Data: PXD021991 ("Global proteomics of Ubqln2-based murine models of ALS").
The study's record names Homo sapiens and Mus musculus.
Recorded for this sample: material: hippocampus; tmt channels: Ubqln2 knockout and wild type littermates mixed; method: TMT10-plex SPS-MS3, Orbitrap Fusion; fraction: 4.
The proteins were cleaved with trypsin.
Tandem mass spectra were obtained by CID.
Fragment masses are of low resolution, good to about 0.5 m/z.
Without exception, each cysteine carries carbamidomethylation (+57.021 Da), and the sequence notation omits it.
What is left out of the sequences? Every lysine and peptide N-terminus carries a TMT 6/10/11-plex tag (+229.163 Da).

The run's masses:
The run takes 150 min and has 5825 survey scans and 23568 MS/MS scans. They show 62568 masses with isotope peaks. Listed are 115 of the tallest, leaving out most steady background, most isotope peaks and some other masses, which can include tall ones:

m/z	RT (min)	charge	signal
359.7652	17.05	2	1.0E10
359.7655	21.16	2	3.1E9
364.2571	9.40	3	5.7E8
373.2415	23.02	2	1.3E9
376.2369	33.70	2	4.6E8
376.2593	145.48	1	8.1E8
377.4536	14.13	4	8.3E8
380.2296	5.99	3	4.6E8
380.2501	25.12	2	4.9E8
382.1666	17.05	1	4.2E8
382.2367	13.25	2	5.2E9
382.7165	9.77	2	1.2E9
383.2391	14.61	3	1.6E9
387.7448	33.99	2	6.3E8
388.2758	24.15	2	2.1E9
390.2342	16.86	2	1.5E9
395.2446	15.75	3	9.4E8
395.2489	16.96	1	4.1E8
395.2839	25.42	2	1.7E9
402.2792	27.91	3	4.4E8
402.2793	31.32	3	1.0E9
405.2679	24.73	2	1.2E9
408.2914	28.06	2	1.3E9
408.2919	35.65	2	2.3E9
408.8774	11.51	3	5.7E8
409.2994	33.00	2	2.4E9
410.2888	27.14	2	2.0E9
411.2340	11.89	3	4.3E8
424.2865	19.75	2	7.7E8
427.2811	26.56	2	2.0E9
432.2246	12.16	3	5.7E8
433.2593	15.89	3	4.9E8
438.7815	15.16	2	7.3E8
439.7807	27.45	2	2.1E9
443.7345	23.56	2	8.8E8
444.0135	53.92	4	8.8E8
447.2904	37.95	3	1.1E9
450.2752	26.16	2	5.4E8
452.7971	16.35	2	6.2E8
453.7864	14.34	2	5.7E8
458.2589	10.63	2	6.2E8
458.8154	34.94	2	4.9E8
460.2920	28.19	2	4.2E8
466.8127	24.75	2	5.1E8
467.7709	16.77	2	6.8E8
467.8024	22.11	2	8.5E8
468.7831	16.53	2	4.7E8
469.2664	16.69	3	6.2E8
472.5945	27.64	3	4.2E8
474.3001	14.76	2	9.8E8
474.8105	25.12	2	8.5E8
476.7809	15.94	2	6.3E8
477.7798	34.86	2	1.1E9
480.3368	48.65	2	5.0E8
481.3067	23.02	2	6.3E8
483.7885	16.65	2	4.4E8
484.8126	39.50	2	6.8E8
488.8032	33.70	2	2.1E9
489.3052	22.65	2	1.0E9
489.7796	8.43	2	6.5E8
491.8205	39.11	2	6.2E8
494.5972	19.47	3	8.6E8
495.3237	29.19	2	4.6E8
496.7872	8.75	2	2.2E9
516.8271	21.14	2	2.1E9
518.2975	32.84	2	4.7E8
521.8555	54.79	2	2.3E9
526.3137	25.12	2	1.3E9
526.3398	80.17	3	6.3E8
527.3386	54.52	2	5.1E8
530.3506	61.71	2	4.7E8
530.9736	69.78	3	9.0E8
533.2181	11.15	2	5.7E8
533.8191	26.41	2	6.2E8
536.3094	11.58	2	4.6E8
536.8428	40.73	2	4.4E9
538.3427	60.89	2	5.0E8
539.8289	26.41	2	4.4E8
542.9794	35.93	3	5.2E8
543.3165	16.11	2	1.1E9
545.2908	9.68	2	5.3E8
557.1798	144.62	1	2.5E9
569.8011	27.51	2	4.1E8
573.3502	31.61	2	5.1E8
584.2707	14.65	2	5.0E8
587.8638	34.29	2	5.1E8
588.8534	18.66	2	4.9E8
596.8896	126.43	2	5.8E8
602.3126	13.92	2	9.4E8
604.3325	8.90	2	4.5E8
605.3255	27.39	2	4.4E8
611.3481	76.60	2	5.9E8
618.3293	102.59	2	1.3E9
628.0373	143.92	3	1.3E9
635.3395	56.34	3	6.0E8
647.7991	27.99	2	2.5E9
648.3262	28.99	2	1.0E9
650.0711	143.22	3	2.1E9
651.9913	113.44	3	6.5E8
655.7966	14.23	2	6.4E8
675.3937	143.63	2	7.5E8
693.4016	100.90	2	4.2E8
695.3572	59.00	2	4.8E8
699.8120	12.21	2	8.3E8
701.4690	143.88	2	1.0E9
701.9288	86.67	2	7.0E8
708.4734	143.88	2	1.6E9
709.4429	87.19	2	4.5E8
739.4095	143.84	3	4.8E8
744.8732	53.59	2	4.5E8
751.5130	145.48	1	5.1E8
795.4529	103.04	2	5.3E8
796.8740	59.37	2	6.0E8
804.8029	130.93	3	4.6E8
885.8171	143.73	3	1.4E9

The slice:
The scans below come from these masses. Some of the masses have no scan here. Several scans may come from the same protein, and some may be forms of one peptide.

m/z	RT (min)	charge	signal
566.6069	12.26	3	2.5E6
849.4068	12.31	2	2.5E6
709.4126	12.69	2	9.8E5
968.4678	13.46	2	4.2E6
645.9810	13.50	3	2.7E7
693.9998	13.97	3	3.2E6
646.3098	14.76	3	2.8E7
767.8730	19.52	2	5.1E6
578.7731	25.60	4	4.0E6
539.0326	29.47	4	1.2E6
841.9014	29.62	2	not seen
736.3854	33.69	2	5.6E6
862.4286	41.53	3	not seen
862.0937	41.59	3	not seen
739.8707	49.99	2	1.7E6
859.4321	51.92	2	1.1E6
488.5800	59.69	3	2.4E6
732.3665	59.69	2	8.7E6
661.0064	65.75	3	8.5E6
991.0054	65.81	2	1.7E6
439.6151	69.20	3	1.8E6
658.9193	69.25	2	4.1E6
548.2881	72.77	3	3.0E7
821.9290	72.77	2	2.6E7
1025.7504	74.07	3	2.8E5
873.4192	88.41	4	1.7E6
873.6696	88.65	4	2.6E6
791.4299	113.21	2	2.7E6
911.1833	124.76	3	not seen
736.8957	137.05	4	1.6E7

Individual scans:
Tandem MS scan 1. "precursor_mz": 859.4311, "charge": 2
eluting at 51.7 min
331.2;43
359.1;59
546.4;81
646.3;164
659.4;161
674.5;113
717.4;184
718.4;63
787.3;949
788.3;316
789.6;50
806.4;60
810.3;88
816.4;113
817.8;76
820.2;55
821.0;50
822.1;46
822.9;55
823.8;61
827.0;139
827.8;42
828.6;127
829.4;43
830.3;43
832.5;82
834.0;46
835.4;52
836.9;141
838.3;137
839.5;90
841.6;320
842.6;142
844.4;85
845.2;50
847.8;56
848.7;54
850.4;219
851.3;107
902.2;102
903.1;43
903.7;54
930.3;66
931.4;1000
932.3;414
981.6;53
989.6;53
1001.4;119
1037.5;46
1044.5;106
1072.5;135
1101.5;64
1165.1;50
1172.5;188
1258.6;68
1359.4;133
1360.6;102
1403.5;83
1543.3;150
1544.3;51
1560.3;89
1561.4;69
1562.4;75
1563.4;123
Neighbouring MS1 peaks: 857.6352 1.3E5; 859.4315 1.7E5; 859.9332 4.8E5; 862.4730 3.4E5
Best hit: ETGEAVDLGAAGAGDR (0.99)
Fragment matches:
ion	m/z
a1	331.2
b1	359.1
y6	546.4
b4	646.3
b5	717.4
b5+i	718.4
y9	787.3
y9+i	788.3
b6	816.4
parent-18(2+)	850.4
y10	902.2
y10+i	903.1
b7	931.4
b7+i	932.3
y11	1001.4
b8	1044.5
y12	1072.5
b9	1101.5
b10	1172.5
y14	1258.6

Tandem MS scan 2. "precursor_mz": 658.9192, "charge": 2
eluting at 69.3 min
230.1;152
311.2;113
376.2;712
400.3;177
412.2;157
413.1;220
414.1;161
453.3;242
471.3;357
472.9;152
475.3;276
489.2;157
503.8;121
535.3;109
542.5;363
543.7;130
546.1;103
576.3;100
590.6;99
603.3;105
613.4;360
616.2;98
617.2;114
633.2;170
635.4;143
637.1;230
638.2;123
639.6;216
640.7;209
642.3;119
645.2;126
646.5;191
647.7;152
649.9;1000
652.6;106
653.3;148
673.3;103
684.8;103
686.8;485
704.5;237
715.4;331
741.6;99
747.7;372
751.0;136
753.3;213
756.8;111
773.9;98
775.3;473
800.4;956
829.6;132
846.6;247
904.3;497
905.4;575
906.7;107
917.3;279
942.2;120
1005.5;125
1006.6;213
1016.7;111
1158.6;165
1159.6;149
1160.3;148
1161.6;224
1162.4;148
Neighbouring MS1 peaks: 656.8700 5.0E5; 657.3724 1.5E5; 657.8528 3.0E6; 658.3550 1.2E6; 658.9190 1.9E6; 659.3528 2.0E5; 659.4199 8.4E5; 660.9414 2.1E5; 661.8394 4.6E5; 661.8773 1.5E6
Best hit: AVAAAAGSLK (0.99)
Fragment matches:
ion	m/z
y1	376.2
b2	400.3
b3-18	453.3
b3	471.3
y2	489.2
b4	542.5
y3	576.3
b5	613.4
parent-18(2+)	649.9
y5	704.5
b7	741.6
y6	775.3
y7	846.6
y9	1016.7

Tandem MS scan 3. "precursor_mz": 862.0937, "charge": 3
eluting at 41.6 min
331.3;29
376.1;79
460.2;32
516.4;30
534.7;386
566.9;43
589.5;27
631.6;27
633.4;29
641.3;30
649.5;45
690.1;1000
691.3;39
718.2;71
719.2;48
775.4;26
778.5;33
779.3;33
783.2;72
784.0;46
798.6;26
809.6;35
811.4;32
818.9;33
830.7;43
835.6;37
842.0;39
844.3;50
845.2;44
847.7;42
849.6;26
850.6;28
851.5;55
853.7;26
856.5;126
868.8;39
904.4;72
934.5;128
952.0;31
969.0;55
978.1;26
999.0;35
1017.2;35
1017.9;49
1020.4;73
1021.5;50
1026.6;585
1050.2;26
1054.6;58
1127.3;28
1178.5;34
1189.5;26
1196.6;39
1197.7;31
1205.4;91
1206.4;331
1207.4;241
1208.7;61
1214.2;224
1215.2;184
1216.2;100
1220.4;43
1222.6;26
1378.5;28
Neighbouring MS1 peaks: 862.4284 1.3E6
Best hit: TEEEGKMDGEGNAEDGTK (0.99)
Fragment matches:
ion	m/z
y1	376.1
b8(2+)	690.1
b5	775.4
y5	778.5
b11(2+)	811.4
y14(2+)	934.5
y8	1020.4
y8+i	1021.5
y10	1206.4
y10+i	1207.4
b8	1378.5

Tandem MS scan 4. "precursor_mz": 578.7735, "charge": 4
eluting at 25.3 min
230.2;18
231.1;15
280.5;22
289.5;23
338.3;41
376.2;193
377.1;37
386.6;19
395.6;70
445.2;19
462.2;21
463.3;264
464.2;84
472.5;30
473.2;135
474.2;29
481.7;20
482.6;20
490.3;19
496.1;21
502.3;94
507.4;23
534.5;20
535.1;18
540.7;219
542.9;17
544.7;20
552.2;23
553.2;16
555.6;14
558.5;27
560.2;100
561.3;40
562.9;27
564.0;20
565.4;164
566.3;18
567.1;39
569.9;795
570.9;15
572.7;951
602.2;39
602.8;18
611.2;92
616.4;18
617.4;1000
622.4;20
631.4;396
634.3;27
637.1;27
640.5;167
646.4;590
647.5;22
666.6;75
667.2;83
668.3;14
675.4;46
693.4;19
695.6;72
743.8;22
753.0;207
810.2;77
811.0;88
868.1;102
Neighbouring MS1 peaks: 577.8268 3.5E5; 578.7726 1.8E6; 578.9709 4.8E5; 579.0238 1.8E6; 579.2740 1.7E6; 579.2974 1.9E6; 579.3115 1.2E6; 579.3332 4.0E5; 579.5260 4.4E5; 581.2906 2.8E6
Best hit: GHVAHLEDDEGDDDDSK (0.98)
Fragment matches:
ion	m/z
y1	376.2
y1+i	377.1
y6(2+)	462.2
y2	463.3
y2+i	464.2
b12(3+)	502.3
b13(3+)	540.7
y3-18	560.2
b15(3+)	617.4
b16(3+)	646.4
b10(2+)	667.2
y4-18	675.4
b11(2+)	695.6
b12(2+)	753.0
b14(2+)	868.1

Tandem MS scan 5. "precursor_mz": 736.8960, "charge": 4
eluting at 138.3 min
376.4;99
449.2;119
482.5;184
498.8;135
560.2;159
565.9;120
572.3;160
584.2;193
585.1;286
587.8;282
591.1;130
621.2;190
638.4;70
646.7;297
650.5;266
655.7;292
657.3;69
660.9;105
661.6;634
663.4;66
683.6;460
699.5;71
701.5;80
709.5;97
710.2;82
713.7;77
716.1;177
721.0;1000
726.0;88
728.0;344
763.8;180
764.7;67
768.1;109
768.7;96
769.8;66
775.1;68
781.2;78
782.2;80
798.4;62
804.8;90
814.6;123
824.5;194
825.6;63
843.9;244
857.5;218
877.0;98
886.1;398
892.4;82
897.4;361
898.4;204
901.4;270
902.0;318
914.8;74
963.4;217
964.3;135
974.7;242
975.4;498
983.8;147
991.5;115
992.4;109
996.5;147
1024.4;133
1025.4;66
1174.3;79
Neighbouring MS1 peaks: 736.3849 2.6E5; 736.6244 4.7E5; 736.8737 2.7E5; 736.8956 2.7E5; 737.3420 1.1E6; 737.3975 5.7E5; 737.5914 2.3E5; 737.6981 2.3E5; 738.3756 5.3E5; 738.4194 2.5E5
Best hit: no confident match

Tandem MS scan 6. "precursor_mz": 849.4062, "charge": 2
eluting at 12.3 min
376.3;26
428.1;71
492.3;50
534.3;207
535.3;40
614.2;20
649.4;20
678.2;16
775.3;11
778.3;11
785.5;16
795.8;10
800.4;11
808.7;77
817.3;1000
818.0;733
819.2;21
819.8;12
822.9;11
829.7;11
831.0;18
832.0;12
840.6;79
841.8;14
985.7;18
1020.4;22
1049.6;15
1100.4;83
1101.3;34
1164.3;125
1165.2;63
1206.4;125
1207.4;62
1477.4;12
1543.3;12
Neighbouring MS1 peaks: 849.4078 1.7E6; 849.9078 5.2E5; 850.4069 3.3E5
Against scan 3, this peptide measures about 886.46 Da lighter. Shared peaks include scan 3's y1, y5, y8 and y10. Shifted by that mass: scan 3's b8 to 492.3 (b2 here).
Best hit: M(ox)DGEGNAEDGTK (0.99)
Fragment matches:
ion	m/z
y1	376.3
b2	492.3
y3	534.3
y3+i	535.3
y4	649.4
y5	778.3
y8	1020.4
b9	1164.3
b9+i	1165.2
y10	1206.4
y10+i	1207.4

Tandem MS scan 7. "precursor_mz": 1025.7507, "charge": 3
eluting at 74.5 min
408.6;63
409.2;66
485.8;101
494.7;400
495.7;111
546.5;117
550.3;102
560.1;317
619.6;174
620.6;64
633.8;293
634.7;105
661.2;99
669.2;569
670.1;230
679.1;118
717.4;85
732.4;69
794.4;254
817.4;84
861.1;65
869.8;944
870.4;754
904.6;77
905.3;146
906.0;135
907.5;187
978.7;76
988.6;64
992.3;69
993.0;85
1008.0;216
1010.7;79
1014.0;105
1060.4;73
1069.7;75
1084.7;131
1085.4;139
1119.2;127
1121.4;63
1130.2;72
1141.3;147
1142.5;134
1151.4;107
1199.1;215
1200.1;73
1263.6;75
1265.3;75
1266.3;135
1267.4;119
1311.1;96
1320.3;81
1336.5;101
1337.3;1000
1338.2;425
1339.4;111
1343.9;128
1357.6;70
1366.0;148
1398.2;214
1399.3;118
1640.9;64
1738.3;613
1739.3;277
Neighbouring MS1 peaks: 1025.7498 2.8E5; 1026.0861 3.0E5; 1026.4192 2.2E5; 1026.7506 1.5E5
Best hit: DGYHDNGMFAPGGESCEDIDECGTGR (0.99)
Fragment matches:
ion	m/z
b5(2+)	409.2
b7(2+)	494.7
b8(2+)	560.1
b9(2+)	633.8
b10(2+)	669.2
y6	679.1
y16(2+)	869.8
y17(2+)	905.3
y18(2+)	978.7
b18(2+)	1084.7
b8	1119.2
y21(2+)	1130.2
b19(2+)	1141.3
y10	1151.4
b20(2+)	1199.1
b21(2+)	1263.6
b9	1266.3
b9+i	1267.4
y11	1311.1
b10-17	1320.3
b10 or y24(2+)	1337.3
b22(2+)	1343.9
y25(2+)	1366.0
y12	1398.2
y12+i	1399.3
y16	1738.3
y16+i	1739.3

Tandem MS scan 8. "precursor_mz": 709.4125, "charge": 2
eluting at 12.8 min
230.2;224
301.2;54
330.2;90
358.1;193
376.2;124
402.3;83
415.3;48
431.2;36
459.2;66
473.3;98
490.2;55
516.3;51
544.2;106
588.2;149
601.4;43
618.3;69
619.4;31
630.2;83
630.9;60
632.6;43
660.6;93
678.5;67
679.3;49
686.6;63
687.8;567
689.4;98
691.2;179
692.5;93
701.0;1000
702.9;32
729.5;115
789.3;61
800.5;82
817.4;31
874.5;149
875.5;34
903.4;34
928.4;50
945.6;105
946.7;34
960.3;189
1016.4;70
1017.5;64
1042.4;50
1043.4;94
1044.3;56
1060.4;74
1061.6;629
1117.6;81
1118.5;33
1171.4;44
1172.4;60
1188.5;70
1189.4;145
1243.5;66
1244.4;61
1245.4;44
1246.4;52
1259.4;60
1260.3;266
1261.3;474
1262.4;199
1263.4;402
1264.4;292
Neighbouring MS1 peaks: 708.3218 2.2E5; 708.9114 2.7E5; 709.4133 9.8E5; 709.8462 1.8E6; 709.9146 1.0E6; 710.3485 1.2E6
Best hit: ATAAGQAQNK (0.99)
Fragment matches:
ion	m/z
b1	301.2
y1-18	358.1
y1	376.2
b2	402.3
b3	473.3
y2	490.2
a4	516.3
b4	544.2
y3	618.3
y3+i	619.4
y4	689.4
b7	800.5
y5	817.4
y6	874.5
y6+i	875.5
y7	945.6
y7+i	946.7
b9	1042.4
y9	1117.6
y9+i	1118.5

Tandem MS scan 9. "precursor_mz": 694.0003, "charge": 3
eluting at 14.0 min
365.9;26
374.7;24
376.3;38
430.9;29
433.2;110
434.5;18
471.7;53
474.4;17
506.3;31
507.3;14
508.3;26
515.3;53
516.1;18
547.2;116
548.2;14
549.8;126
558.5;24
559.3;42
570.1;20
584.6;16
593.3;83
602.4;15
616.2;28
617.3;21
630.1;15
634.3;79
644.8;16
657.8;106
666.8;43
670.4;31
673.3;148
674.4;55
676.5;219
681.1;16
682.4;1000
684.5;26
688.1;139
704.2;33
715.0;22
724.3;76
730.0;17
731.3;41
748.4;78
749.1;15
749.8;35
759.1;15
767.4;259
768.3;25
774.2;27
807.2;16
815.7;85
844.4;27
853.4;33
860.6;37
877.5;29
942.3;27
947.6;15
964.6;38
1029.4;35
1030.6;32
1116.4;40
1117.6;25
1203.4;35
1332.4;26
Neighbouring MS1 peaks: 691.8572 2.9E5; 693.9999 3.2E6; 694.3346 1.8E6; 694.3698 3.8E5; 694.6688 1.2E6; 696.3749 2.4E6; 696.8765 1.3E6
Best hit: AEENPGDSSSENSNGK (0.99)
Fragment matches:
ion	m/z
y5(2+)	374.7
y1	376.3
y2	433.2
b8-18(2+)	506.3
b8(2+)	515.3
y3	547.2
y3+i	548.2
b9-18(2+)	549.8
b3	559.3
b10-18(2+)	593.3
y4-18	616.2
y4	634.3
b11-18(2+)	657.8
b11(2+)	666.8
b4	673.3
b4+i	674.4
parent-18(3+)	688.1
y12(2+)	704.2
y5	748.4
b13(2+)	767.4
b14-18(2+) or b14-17(2+)	815.7
y6	877.5
b7	942.3
b8	1029.4
b9	1116.4
b10	1203.4

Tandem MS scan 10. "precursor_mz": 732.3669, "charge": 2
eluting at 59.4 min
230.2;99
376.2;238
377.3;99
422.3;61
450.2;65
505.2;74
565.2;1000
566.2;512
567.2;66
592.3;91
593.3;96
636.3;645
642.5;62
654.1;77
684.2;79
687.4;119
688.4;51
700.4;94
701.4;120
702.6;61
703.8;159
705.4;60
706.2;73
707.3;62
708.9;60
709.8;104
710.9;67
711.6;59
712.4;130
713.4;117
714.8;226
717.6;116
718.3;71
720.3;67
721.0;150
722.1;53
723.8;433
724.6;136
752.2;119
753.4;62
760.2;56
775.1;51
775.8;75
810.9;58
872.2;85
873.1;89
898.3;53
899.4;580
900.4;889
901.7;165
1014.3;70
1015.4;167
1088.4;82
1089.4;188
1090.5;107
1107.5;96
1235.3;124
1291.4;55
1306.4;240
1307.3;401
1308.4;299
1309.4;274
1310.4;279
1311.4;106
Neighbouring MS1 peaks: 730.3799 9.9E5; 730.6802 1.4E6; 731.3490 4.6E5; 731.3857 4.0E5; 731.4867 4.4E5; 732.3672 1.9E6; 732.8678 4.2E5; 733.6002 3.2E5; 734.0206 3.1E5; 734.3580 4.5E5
Best hit: GYDFCSEK (0.99)
Fragment matches:
ion	m/z
y1	376.2
a2	422.3
b2	450.2
y2	505.2
b3	565.2
y3	592.3
b4	712.4
parent-18(2+)	723.8
y4	752.2
b5	872.2
y5	899.4
y6	1014.3
b7	1088.4

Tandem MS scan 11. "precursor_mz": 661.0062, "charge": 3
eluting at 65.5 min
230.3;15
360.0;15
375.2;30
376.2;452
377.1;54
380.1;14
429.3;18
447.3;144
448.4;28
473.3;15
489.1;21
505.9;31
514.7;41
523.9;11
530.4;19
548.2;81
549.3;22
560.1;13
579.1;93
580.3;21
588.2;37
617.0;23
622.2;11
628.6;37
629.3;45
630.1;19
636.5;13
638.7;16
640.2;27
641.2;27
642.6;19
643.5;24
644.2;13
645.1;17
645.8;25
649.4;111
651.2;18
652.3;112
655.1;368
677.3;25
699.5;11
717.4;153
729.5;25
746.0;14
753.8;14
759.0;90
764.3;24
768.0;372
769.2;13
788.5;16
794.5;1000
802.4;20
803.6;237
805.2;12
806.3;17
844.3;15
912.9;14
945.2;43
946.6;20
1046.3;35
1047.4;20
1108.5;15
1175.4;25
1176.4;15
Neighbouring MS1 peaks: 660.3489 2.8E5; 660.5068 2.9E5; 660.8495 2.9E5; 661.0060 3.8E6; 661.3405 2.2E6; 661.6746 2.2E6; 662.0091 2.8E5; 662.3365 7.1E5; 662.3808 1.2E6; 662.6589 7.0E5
Best hit: AADLEDTTEEETAK (0.99)
Fragment matches:
ion	m/z
y1	376.2
y1+i	377.1
y2	447.3
y2+i	448.4
b8-18(2+)	514.7
y3	548.2
y3+i	549.3
b9-18(2+)	579.1
b9(2+)	588.2
parent-18(3+)	655.1
y4	677.3
b11(2+)	717.4
b12-18(2+)	759.0
b12(2+)	768.0
b13-18(2+)	794.5
b13(2+)	803.6
b7	945.2
b8	1046.3
b8+i	1047.4
b9	1175.4
b9+i	1176.4

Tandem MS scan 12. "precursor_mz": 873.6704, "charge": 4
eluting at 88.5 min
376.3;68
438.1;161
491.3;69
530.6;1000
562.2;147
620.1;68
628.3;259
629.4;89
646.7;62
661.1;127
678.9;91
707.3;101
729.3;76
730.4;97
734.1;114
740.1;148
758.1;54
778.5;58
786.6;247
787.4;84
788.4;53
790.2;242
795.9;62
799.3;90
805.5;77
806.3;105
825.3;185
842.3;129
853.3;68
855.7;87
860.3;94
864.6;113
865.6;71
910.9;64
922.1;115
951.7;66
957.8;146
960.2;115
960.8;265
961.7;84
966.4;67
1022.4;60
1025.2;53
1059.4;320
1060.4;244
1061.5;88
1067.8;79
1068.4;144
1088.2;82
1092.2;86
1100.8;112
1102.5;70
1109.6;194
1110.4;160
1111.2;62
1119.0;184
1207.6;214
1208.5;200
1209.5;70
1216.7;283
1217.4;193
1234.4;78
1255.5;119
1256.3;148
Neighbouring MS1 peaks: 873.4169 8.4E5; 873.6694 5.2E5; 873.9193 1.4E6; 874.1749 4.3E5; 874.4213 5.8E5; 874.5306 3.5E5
Best hit: QTAEEMEGQSQEADGVNTTPVPSPASEDK picked at isotope +1 (0.85); alternatively Q(deam)TAEEMEGQSQEADGVNTTPVPSPASEDK (0.10)
Either deamidation, or the instrument picked a heavier isotope.
Fragment matches (best match):
ion	m/z
y1	376.3
y6(2+)	438.1
y2	491.3
y8(2+) or b3	530.6
y3	620.1
y10(2+)	628.3
y11(2+)	678.9
y4	707.3
y12(2+)	729.3
y5	778.5
y13(2+)	786.6
y15(2+)	864.6
b15(2+)	910.9
y16(2+)	922.1
y17(2+)	957.8
b16(2+)	960.8
y8	1059.4
y8+i	1060.4
b18(2+)	1068.4
b19-18(2+)	1109.6
b21-18(2+)	1207.6
b21(2+)	1216.7
y10	1255.5

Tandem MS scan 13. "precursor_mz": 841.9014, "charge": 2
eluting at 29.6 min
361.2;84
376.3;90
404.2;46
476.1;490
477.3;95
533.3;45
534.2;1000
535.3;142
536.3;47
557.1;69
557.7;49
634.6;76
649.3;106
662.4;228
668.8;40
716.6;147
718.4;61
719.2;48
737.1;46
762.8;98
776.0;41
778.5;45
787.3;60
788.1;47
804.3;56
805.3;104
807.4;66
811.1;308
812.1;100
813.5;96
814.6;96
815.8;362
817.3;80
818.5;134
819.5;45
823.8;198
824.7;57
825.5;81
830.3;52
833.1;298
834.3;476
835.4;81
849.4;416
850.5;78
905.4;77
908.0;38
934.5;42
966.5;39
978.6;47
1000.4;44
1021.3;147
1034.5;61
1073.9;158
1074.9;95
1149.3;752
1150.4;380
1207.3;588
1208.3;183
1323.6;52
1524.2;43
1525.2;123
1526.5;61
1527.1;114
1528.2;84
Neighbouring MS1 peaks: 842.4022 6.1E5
Relative to scan 6, the neutral mass is about 15.01 Da lighter. Shared peaks include scan 6's y1, y3, y4 and y5. Moved by the same mass: scan 6's b9 to 1149.3.
Best hit: MDGEGN(deam)AEDGTK (0.99)
Fragment matches:
ion	m/z
b1	361.2
y1	376.3
b2	476.1
b3	533.3
y3	534.2
y3+i	535.3
y4	649.3
b4	662.4
b5	719.2
y5	778.5
b6-17	817.3
parent-18(2+)	833.1
b6	834.3
b6+i	835.4
y6	849.4
y6+i	850.5
b7	905.4
y8	1021.3
b8	1034.5
b9	1149.3
y10	1207.3
y10+i	1208.3

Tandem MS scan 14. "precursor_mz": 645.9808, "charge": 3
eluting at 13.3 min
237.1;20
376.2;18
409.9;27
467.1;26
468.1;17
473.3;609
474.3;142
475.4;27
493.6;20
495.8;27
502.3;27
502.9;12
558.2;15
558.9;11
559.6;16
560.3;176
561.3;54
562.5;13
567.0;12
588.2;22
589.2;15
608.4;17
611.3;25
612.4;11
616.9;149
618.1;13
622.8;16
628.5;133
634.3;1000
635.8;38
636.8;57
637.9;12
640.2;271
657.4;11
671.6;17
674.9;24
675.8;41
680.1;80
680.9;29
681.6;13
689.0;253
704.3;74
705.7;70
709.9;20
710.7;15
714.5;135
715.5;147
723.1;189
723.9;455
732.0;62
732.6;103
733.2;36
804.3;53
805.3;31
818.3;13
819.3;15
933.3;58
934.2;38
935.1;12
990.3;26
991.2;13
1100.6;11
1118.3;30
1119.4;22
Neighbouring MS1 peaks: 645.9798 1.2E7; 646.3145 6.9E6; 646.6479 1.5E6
Best hit: GDDASEEGQNGSSPK (0.99)
Fragment matches:
ion	m/z
y6(2+)	409.9
b7(2+)	467.1
y2	473.3
y2+i	474.3
b8(2+)	495.8
y8(2+)	502.3
y3	560.3
y3+i	561.3
b4	588.2
b10(2+)	616.9
parent-18(3+)	640.2
y11(2+)	674.9
b12(2+)	689.0
y5	704.3
b13-18(2+)	723.1
b13(2+)	732.6
b6	804.3
b6+i	805.3
b7	933.3
b7+i	934.2
b8	990.3
b8+i	991.2
b9	1118.3
b9+i	1119.4

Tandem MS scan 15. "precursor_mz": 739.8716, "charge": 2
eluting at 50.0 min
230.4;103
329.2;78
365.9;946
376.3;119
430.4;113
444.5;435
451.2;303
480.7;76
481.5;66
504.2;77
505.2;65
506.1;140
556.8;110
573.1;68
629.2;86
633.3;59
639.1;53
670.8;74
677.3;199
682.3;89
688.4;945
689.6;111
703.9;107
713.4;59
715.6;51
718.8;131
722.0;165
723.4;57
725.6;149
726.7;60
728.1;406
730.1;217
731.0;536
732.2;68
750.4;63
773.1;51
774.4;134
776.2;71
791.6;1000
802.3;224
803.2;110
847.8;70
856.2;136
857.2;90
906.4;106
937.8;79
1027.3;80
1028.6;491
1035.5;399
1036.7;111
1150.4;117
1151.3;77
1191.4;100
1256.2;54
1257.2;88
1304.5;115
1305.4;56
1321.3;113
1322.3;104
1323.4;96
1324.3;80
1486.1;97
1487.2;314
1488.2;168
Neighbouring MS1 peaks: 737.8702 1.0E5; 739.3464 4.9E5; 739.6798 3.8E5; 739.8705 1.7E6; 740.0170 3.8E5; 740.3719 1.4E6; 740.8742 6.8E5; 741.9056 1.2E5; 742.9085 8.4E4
Best hit: VDEN(deam)NPEYLR (0.99)
Fragment matches:
ion	m/z
b1	329.2
b2	444.5
y3	451.2
b3	573.1
y5	677.3
b4	688.4
b4+i	689.6
parent-18(2+)	731.0
y6-17 or a5	774.4
y6	791.6
b5	802.3
b5+i	803.2
y7	906.4
b7	1028.6
y8	1035.5
y8+i	1036.7
y9	1150.4
y9+i	1151.3
b8	1191.4
b9	1304.5
b9+i	1305.4

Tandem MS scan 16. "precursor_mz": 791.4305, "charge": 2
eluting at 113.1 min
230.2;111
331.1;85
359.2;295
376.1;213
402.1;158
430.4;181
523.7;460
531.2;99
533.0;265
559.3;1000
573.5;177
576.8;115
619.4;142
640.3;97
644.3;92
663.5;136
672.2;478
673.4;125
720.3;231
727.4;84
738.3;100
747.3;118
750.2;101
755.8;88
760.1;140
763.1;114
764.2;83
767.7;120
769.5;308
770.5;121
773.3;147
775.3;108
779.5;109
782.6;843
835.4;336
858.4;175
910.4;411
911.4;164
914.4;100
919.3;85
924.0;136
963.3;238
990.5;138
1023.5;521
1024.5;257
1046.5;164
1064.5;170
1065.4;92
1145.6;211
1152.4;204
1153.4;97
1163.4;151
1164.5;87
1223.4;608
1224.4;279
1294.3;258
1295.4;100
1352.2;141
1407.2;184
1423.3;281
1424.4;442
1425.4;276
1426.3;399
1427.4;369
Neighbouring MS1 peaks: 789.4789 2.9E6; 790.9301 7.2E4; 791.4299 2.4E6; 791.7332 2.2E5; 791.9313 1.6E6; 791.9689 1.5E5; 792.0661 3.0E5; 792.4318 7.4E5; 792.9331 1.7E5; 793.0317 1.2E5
Best hit: EAEIYQTVMLR (0.99)
Fragment matches:
ion	m/z
a1	331.1
b1	359.2
a2 or y3-17	402.1
a3	531.2
b3	559.3
y9(2+)	576.8
y5	619.4
a4	644.3
b4	672.2
b4+i	673.4
y6	747.3
parent-18(2+)	782.6
b5	835.4
y7	910.4
y7+i	911.4
b6	963.3
y8	1023.5
y8+i	1024.5
b7-18	1046.5
b7	1064.5
b7+i	1065.4
b8-18	1145.6
y9	1152.4
y9+i	1153.4
b8	1163.4
b8+i	1164.5
y10	1223.4
y10+i	1224.4

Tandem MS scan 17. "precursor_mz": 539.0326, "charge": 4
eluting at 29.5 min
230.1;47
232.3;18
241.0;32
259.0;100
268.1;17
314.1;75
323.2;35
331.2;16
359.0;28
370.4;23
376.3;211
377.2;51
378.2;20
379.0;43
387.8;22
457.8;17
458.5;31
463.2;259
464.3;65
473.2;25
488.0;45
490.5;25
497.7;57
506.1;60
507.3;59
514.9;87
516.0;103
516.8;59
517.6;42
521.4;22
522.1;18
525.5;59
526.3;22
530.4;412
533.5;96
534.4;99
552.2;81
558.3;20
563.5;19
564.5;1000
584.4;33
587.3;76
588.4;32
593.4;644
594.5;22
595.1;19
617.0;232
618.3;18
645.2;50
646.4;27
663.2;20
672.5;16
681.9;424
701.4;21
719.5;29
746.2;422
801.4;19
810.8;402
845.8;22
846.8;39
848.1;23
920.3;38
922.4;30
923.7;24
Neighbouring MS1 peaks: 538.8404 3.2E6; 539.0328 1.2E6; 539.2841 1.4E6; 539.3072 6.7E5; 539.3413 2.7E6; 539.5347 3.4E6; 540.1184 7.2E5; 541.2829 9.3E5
Best hit: KEEEEEEEEASK (0.99)
Fragment matches:
ion	m/z
y1	376.3
y1+i	377.2
y2	463.2
y2+i	464.3
y3	534.4
b5(2+)	552.2
b1	587.3
b1+i	588.4
b6(2+)	617.0
y10(2+)	719.5
b8(2+)	746.2
b9(2+)	810.8
b10(2+)	845.8

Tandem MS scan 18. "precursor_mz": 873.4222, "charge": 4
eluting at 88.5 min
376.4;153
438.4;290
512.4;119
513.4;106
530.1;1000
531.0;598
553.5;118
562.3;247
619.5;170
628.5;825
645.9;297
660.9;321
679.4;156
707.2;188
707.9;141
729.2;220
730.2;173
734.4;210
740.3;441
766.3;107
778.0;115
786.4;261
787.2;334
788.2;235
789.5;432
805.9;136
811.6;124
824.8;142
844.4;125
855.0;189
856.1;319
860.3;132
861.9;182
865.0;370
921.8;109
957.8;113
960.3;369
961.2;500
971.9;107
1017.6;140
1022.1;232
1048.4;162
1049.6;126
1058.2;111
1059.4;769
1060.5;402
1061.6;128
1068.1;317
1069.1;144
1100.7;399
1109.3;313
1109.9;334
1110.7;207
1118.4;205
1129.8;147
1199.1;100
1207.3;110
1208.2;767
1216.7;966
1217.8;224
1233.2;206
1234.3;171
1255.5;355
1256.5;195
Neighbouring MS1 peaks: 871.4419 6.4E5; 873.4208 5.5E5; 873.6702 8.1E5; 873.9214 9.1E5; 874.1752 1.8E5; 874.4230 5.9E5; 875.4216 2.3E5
Best hit: QTAEEMEGQSQEADGVNTTPVPSPASEDK (0.99)
Fragment matches:
ion	m/z
b3	530.1
y10(2+)	628.5
y4	707.2
y13(2+)	786.4
y16(2+)	921.8
b16(2+)	960.3
b17(2+)	1017.6
y18(2+)	1022.1
b7	1048.4
b7+i	1049.6
y8	1059.4
y8+i	1060.5
b18(2+)	1068.1
b19(2+)	1118.4
y20(2+)	1129.8
b21(2+)	1216.7
y10	1255.5
y10+i	1256.5

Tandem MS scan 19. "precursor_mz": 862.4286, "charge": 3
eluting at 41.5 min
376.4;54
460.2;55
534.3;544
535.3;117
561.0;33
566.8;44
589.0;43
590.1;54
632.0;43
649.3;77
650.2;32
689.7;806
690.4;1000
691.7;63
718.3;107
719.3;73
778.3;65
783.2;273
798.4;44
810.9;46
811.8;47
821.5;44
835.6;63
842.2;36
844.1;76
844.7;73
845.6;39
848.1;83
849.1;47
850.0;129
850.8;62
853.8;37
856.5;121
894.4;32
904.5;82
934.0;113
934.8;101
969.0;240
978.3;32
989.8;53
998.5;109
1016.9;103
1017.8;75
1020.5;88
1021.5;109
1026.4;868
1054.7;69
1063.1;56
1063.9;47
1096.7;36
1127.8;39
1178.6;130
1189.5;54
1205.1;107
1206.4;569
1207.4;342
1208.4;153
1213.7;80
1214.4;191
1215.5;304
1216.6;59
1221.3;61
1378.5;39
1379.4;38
Best hit: TEEEGKMDGEGNAEDGTK picked at isotope +1 (0.98)
Fragment matches:
ion	m/z
y1	376.4
y3	534.3
y3+i	535.3
y4	649.3
y4+i	650.2
b8(2+)	689.7
b4 or b9(2+)	718.3
y5	778.3
b10(2+)	783.2
y14(2+)	934.0
y15(2+)	998.5
b15-18(2+)	1016.9
y8	1020.5
b15(2+)	1026.4
y16(2+)	1063.1
y17(2+)	1127.8
y10	1206.4
y10+i	1207.4

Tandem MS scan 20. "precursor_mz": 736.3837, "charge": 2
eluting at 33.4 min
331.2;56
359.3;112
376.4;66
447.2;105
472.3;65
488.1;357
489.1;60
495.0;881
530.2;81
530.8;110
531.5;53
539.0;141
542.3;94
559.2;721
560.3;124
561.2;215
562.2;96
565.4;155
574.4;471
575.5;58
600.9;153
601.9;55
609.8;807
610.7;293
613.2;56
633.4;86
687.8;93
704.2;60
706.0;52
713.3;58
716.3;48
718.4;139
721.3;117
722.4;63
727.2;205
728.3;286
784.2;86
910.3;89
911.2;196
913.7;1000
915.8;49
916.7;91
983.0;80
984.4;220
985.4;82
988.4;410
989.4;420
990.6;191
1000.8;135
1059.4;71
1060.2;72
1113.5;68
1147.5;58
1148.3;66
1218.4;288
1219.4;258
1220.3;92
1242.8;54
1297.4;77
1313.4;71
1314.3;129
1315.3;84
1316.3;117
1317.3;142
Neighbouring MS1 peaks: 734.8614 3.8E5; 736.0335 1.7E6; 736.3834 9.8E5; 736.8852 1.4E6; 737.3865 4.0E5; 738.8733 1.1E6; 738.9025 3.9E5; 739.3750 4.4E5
Best hit: EEAPGAESPSLR (0.99)
Fragment matches:
ion	m/z
a1	331.2
b1	359.3
y4	472.3
b2	488.1
b2+i	489.1
y5 or b3	559.2
b5	713.3
parent-18(2+)	727.2
b6	784.2
y9 or b7	913.7
y10	984.4
y10+i	985.4
y11	1113.5
b11	1297.4

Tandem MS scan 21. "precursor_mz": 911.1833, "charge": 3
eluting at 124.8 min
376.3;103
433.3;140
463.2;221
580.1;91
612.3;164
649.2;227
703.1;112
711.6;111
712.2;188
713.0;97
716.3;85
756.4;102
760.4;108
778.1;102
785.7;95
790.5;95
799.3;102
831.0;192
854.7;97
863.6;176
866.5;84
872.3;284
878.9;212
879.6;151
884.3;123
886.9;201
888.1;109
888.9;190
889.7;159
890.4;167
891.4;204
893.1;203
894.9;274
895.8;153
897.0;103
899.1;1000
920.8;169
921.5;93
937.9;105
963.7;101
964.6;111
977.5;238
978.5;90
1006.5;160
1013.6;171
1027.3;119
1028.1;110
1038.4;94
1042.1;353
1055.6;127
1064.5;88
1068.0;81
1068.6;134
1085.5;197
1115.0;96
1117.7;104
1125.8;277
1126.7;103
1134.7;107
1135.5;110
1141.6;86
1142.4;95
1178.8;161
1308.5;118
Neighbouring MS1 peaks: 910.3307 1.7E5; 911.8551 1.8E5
Best hit: EKPAPELSLSSQDLESVSK (0.99)
Fragment matches:
ion	m/z
y1	376.3
y2	463.2
b7(2+)	612.3
y4	649.2
y11(2+)	711.6
b9(2+)	712.2
b2	716.3
y5	778.1
b11(2+)	799.3
b12(2+)	863.6
b4	884.3
y6	891.4
b13(2+)	920.8
b14(2+)	977.5
y7	1006.5
b15(2+)	1042.1
b16(2+)	1085.5
y10	1308.5

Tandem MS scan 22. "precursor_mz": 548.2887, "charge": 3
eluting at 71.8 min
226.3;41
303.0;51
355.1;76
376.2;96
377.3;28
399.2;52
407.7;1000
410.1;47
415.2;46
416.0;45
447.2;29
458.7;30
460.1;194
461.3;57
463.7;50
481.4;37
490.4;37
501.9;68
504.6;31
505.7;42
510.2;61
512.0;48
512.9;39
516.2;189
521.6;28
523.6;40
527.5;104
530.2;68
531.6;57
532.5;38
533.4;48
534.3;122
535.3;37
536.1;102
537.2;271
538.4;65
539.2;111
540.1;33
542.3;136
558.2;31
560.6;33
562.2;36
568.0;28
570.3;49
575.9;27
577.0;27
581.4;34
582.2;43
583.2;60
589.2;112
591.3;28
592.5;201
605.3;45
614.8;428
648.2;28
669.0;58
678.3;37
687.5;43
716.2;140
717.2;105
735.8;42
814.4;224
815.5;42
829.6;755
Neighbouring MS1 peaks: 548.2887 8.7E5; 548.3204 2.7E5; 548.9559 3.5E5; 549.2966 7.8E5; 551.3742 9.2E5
Best hit: LEEDLPQEPTSR (0.98)
Fragment matches:
ion	m/z
y7(2+)	407.7
y4	460.1
y4+i	461.3
y9(2+)	521.6
b7(2+)	527.5
parent-18(3+)	542.3
y5	589.2
b8(2+)	592.5
b4	716.2
y7	814.4
y7+i	815.5

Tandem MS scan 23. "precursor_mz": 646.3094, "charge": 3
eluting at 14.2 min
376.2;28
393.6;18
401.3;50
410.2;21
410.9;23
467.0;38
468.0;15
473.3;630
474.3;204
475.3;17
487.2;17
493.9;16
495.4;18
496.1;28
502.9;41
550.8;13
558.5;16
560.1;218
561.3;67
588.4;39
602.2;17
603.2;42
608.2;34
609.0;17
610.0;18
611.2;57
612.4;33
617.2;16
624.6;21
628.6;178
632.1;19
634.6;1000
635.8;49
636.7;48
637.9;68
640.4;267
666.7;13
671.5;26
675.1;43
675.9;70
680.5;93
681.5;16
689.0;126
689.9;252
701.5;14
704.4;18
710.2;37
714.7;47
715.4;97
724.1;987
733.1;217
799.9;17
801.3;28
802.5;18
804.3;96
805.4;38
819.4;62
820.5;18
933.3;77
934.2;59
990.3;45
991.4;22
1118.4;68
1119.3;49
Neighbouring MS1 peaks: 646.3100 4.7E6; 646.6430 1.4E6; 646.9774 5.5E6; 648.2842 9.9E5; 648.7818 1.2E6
Compared with scan 14, this peptide measures about 0.99 Da heavier. The peaks in common include that scan's b6, b7, b8, b9, b12(2+), y2 and y6(2+).
Best hit: GDDASEEGQN(deam)GSSPK (0.98)
Fragment matches:
ion	m/z
y1	376.2
y6(2+)	410.2
y2	473.3
b10-18(2+)	608.2
parent-18(3+)	640.4
b12-18(2+)	680.5
b12(2+)	689.0
b13-18(2+)	724.1
b13(2+)	733.1
y6-18	801.3
b6	804.3
b6+i	805.4
y6	819.4
y6+i	820.5
b7	933.3
b8	990.3
b8+i	991.4
b9	1118.4
b9+i	1119.3

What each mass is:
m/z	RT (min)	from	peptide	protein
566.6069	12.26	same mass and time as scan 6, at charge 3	M(ox)DGEGNAEDGTK	Scn2b
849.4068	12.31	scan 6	M(ox)DGEGNAEDGTK	Scn2b
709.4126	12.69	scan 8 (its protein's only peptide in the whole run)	ATAAGQAQNK	Arhgef10l (rests on one peptide)
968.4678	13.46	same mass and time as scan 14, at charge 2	GDDASEEGQNGSSPK	Add1
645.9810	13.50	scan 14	GDDASEEGQNGSSPK	Add1
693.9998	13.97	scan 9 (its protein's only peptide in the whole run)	AEENPGDSSSENSNGK	Cpeb4 (rests on one peptide)
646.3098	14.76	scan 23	GDDASEEGQN(deam)GSSPK	Add1
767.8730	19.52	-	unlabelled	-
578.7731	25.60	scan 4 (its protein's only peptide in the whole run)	GHVAHLEDDEGDDDDSK	Map4k3 (rests on one peptide)
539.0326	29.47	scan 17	KEEEEEEEEASK	Ina
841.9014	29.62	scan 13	MDGEGN(deam)AEDGTK	Scn2b
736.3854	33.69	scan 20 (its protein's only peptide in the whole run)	EEAPGAESPSLR	Tmub1 (rests on one peptide)
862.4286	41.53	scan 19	TEEEGKMDGEGNAEDGTK picked at isotope +1	Scn2b
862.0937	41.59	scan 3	TEEEGKMDGEGNAEDGTK	Scn2b
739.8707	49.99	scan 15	VDEN(deam)NPEYLR	Add1
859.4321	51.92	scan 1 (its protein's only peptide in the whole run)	ETGEAVDLGAAGAGDR	Erich5 (rests on one peptide)
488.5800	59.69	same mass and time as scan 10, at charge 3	GYDFCSEK	Nell2
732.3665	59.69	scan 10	GYDFCSEK	Nell2
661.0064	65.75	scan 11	AADLEDTTEEETAK	Srpk2
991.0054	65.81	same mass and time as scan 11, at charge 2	AADLEDTTEEETAK	Srpk2
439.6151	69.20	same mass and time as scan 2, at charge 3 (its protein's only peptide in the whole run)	AVAAAAGSLK	Elfn1 (rests on one peptide)
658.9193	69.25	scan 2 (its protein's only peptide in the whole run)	AVAAAAGSLK	Elfn1 (rests on one peptide)
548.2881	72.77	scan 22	LEEDLPQEPTSR	Add1
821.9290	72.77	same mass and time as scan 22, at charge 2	LEEDLPQEPTSR	Add1
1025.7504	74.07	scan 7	DGYHDNGMFAPGGESCEDIDECGTGR	Nell2
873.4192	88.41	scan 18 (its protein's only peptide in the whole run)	QTAEEMEGQSQEADGVNTTPVPSPASEDK	Macrod2 (rests on one peptide)
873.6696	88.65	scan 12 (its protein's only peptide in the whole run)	QTAEEMEGQSQEADGVNTTPVPSPASEDK picked at isotope +1	Macrod2 (rests on one peptide)
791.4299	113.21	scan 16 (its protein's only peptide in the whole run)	EAEIYQTVMLR	Tgfbr1 (or a close relative) (rests on one peptide)
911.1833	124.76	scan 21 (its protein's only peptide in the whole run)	EKPAPELSLSSQDLESVSK	Dffa (rests on one peptide)
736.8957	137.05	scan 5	unlabelled	-

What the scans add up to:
- Scans 3, 6, 13 and 19: 2 peptides of Sodium channel regulatory subunit beta-2 (Scn2b, Q56A07). These scans cover residues 198-215 of its 215 residues.
- Scans 7 and 10: 2 peptides of Protein kinase C-binding protein NELL2 (Nell2, Q61220). These scans cover residues 400-407 and 588-613 of its 819 residues.
- Scans 14, 15, 22 and 23: 3 peptides of Alpha-adducin (Add1, Q9QYC0). These scans cover residues 28-37, 453-467 and 618-629 of its 735 residues.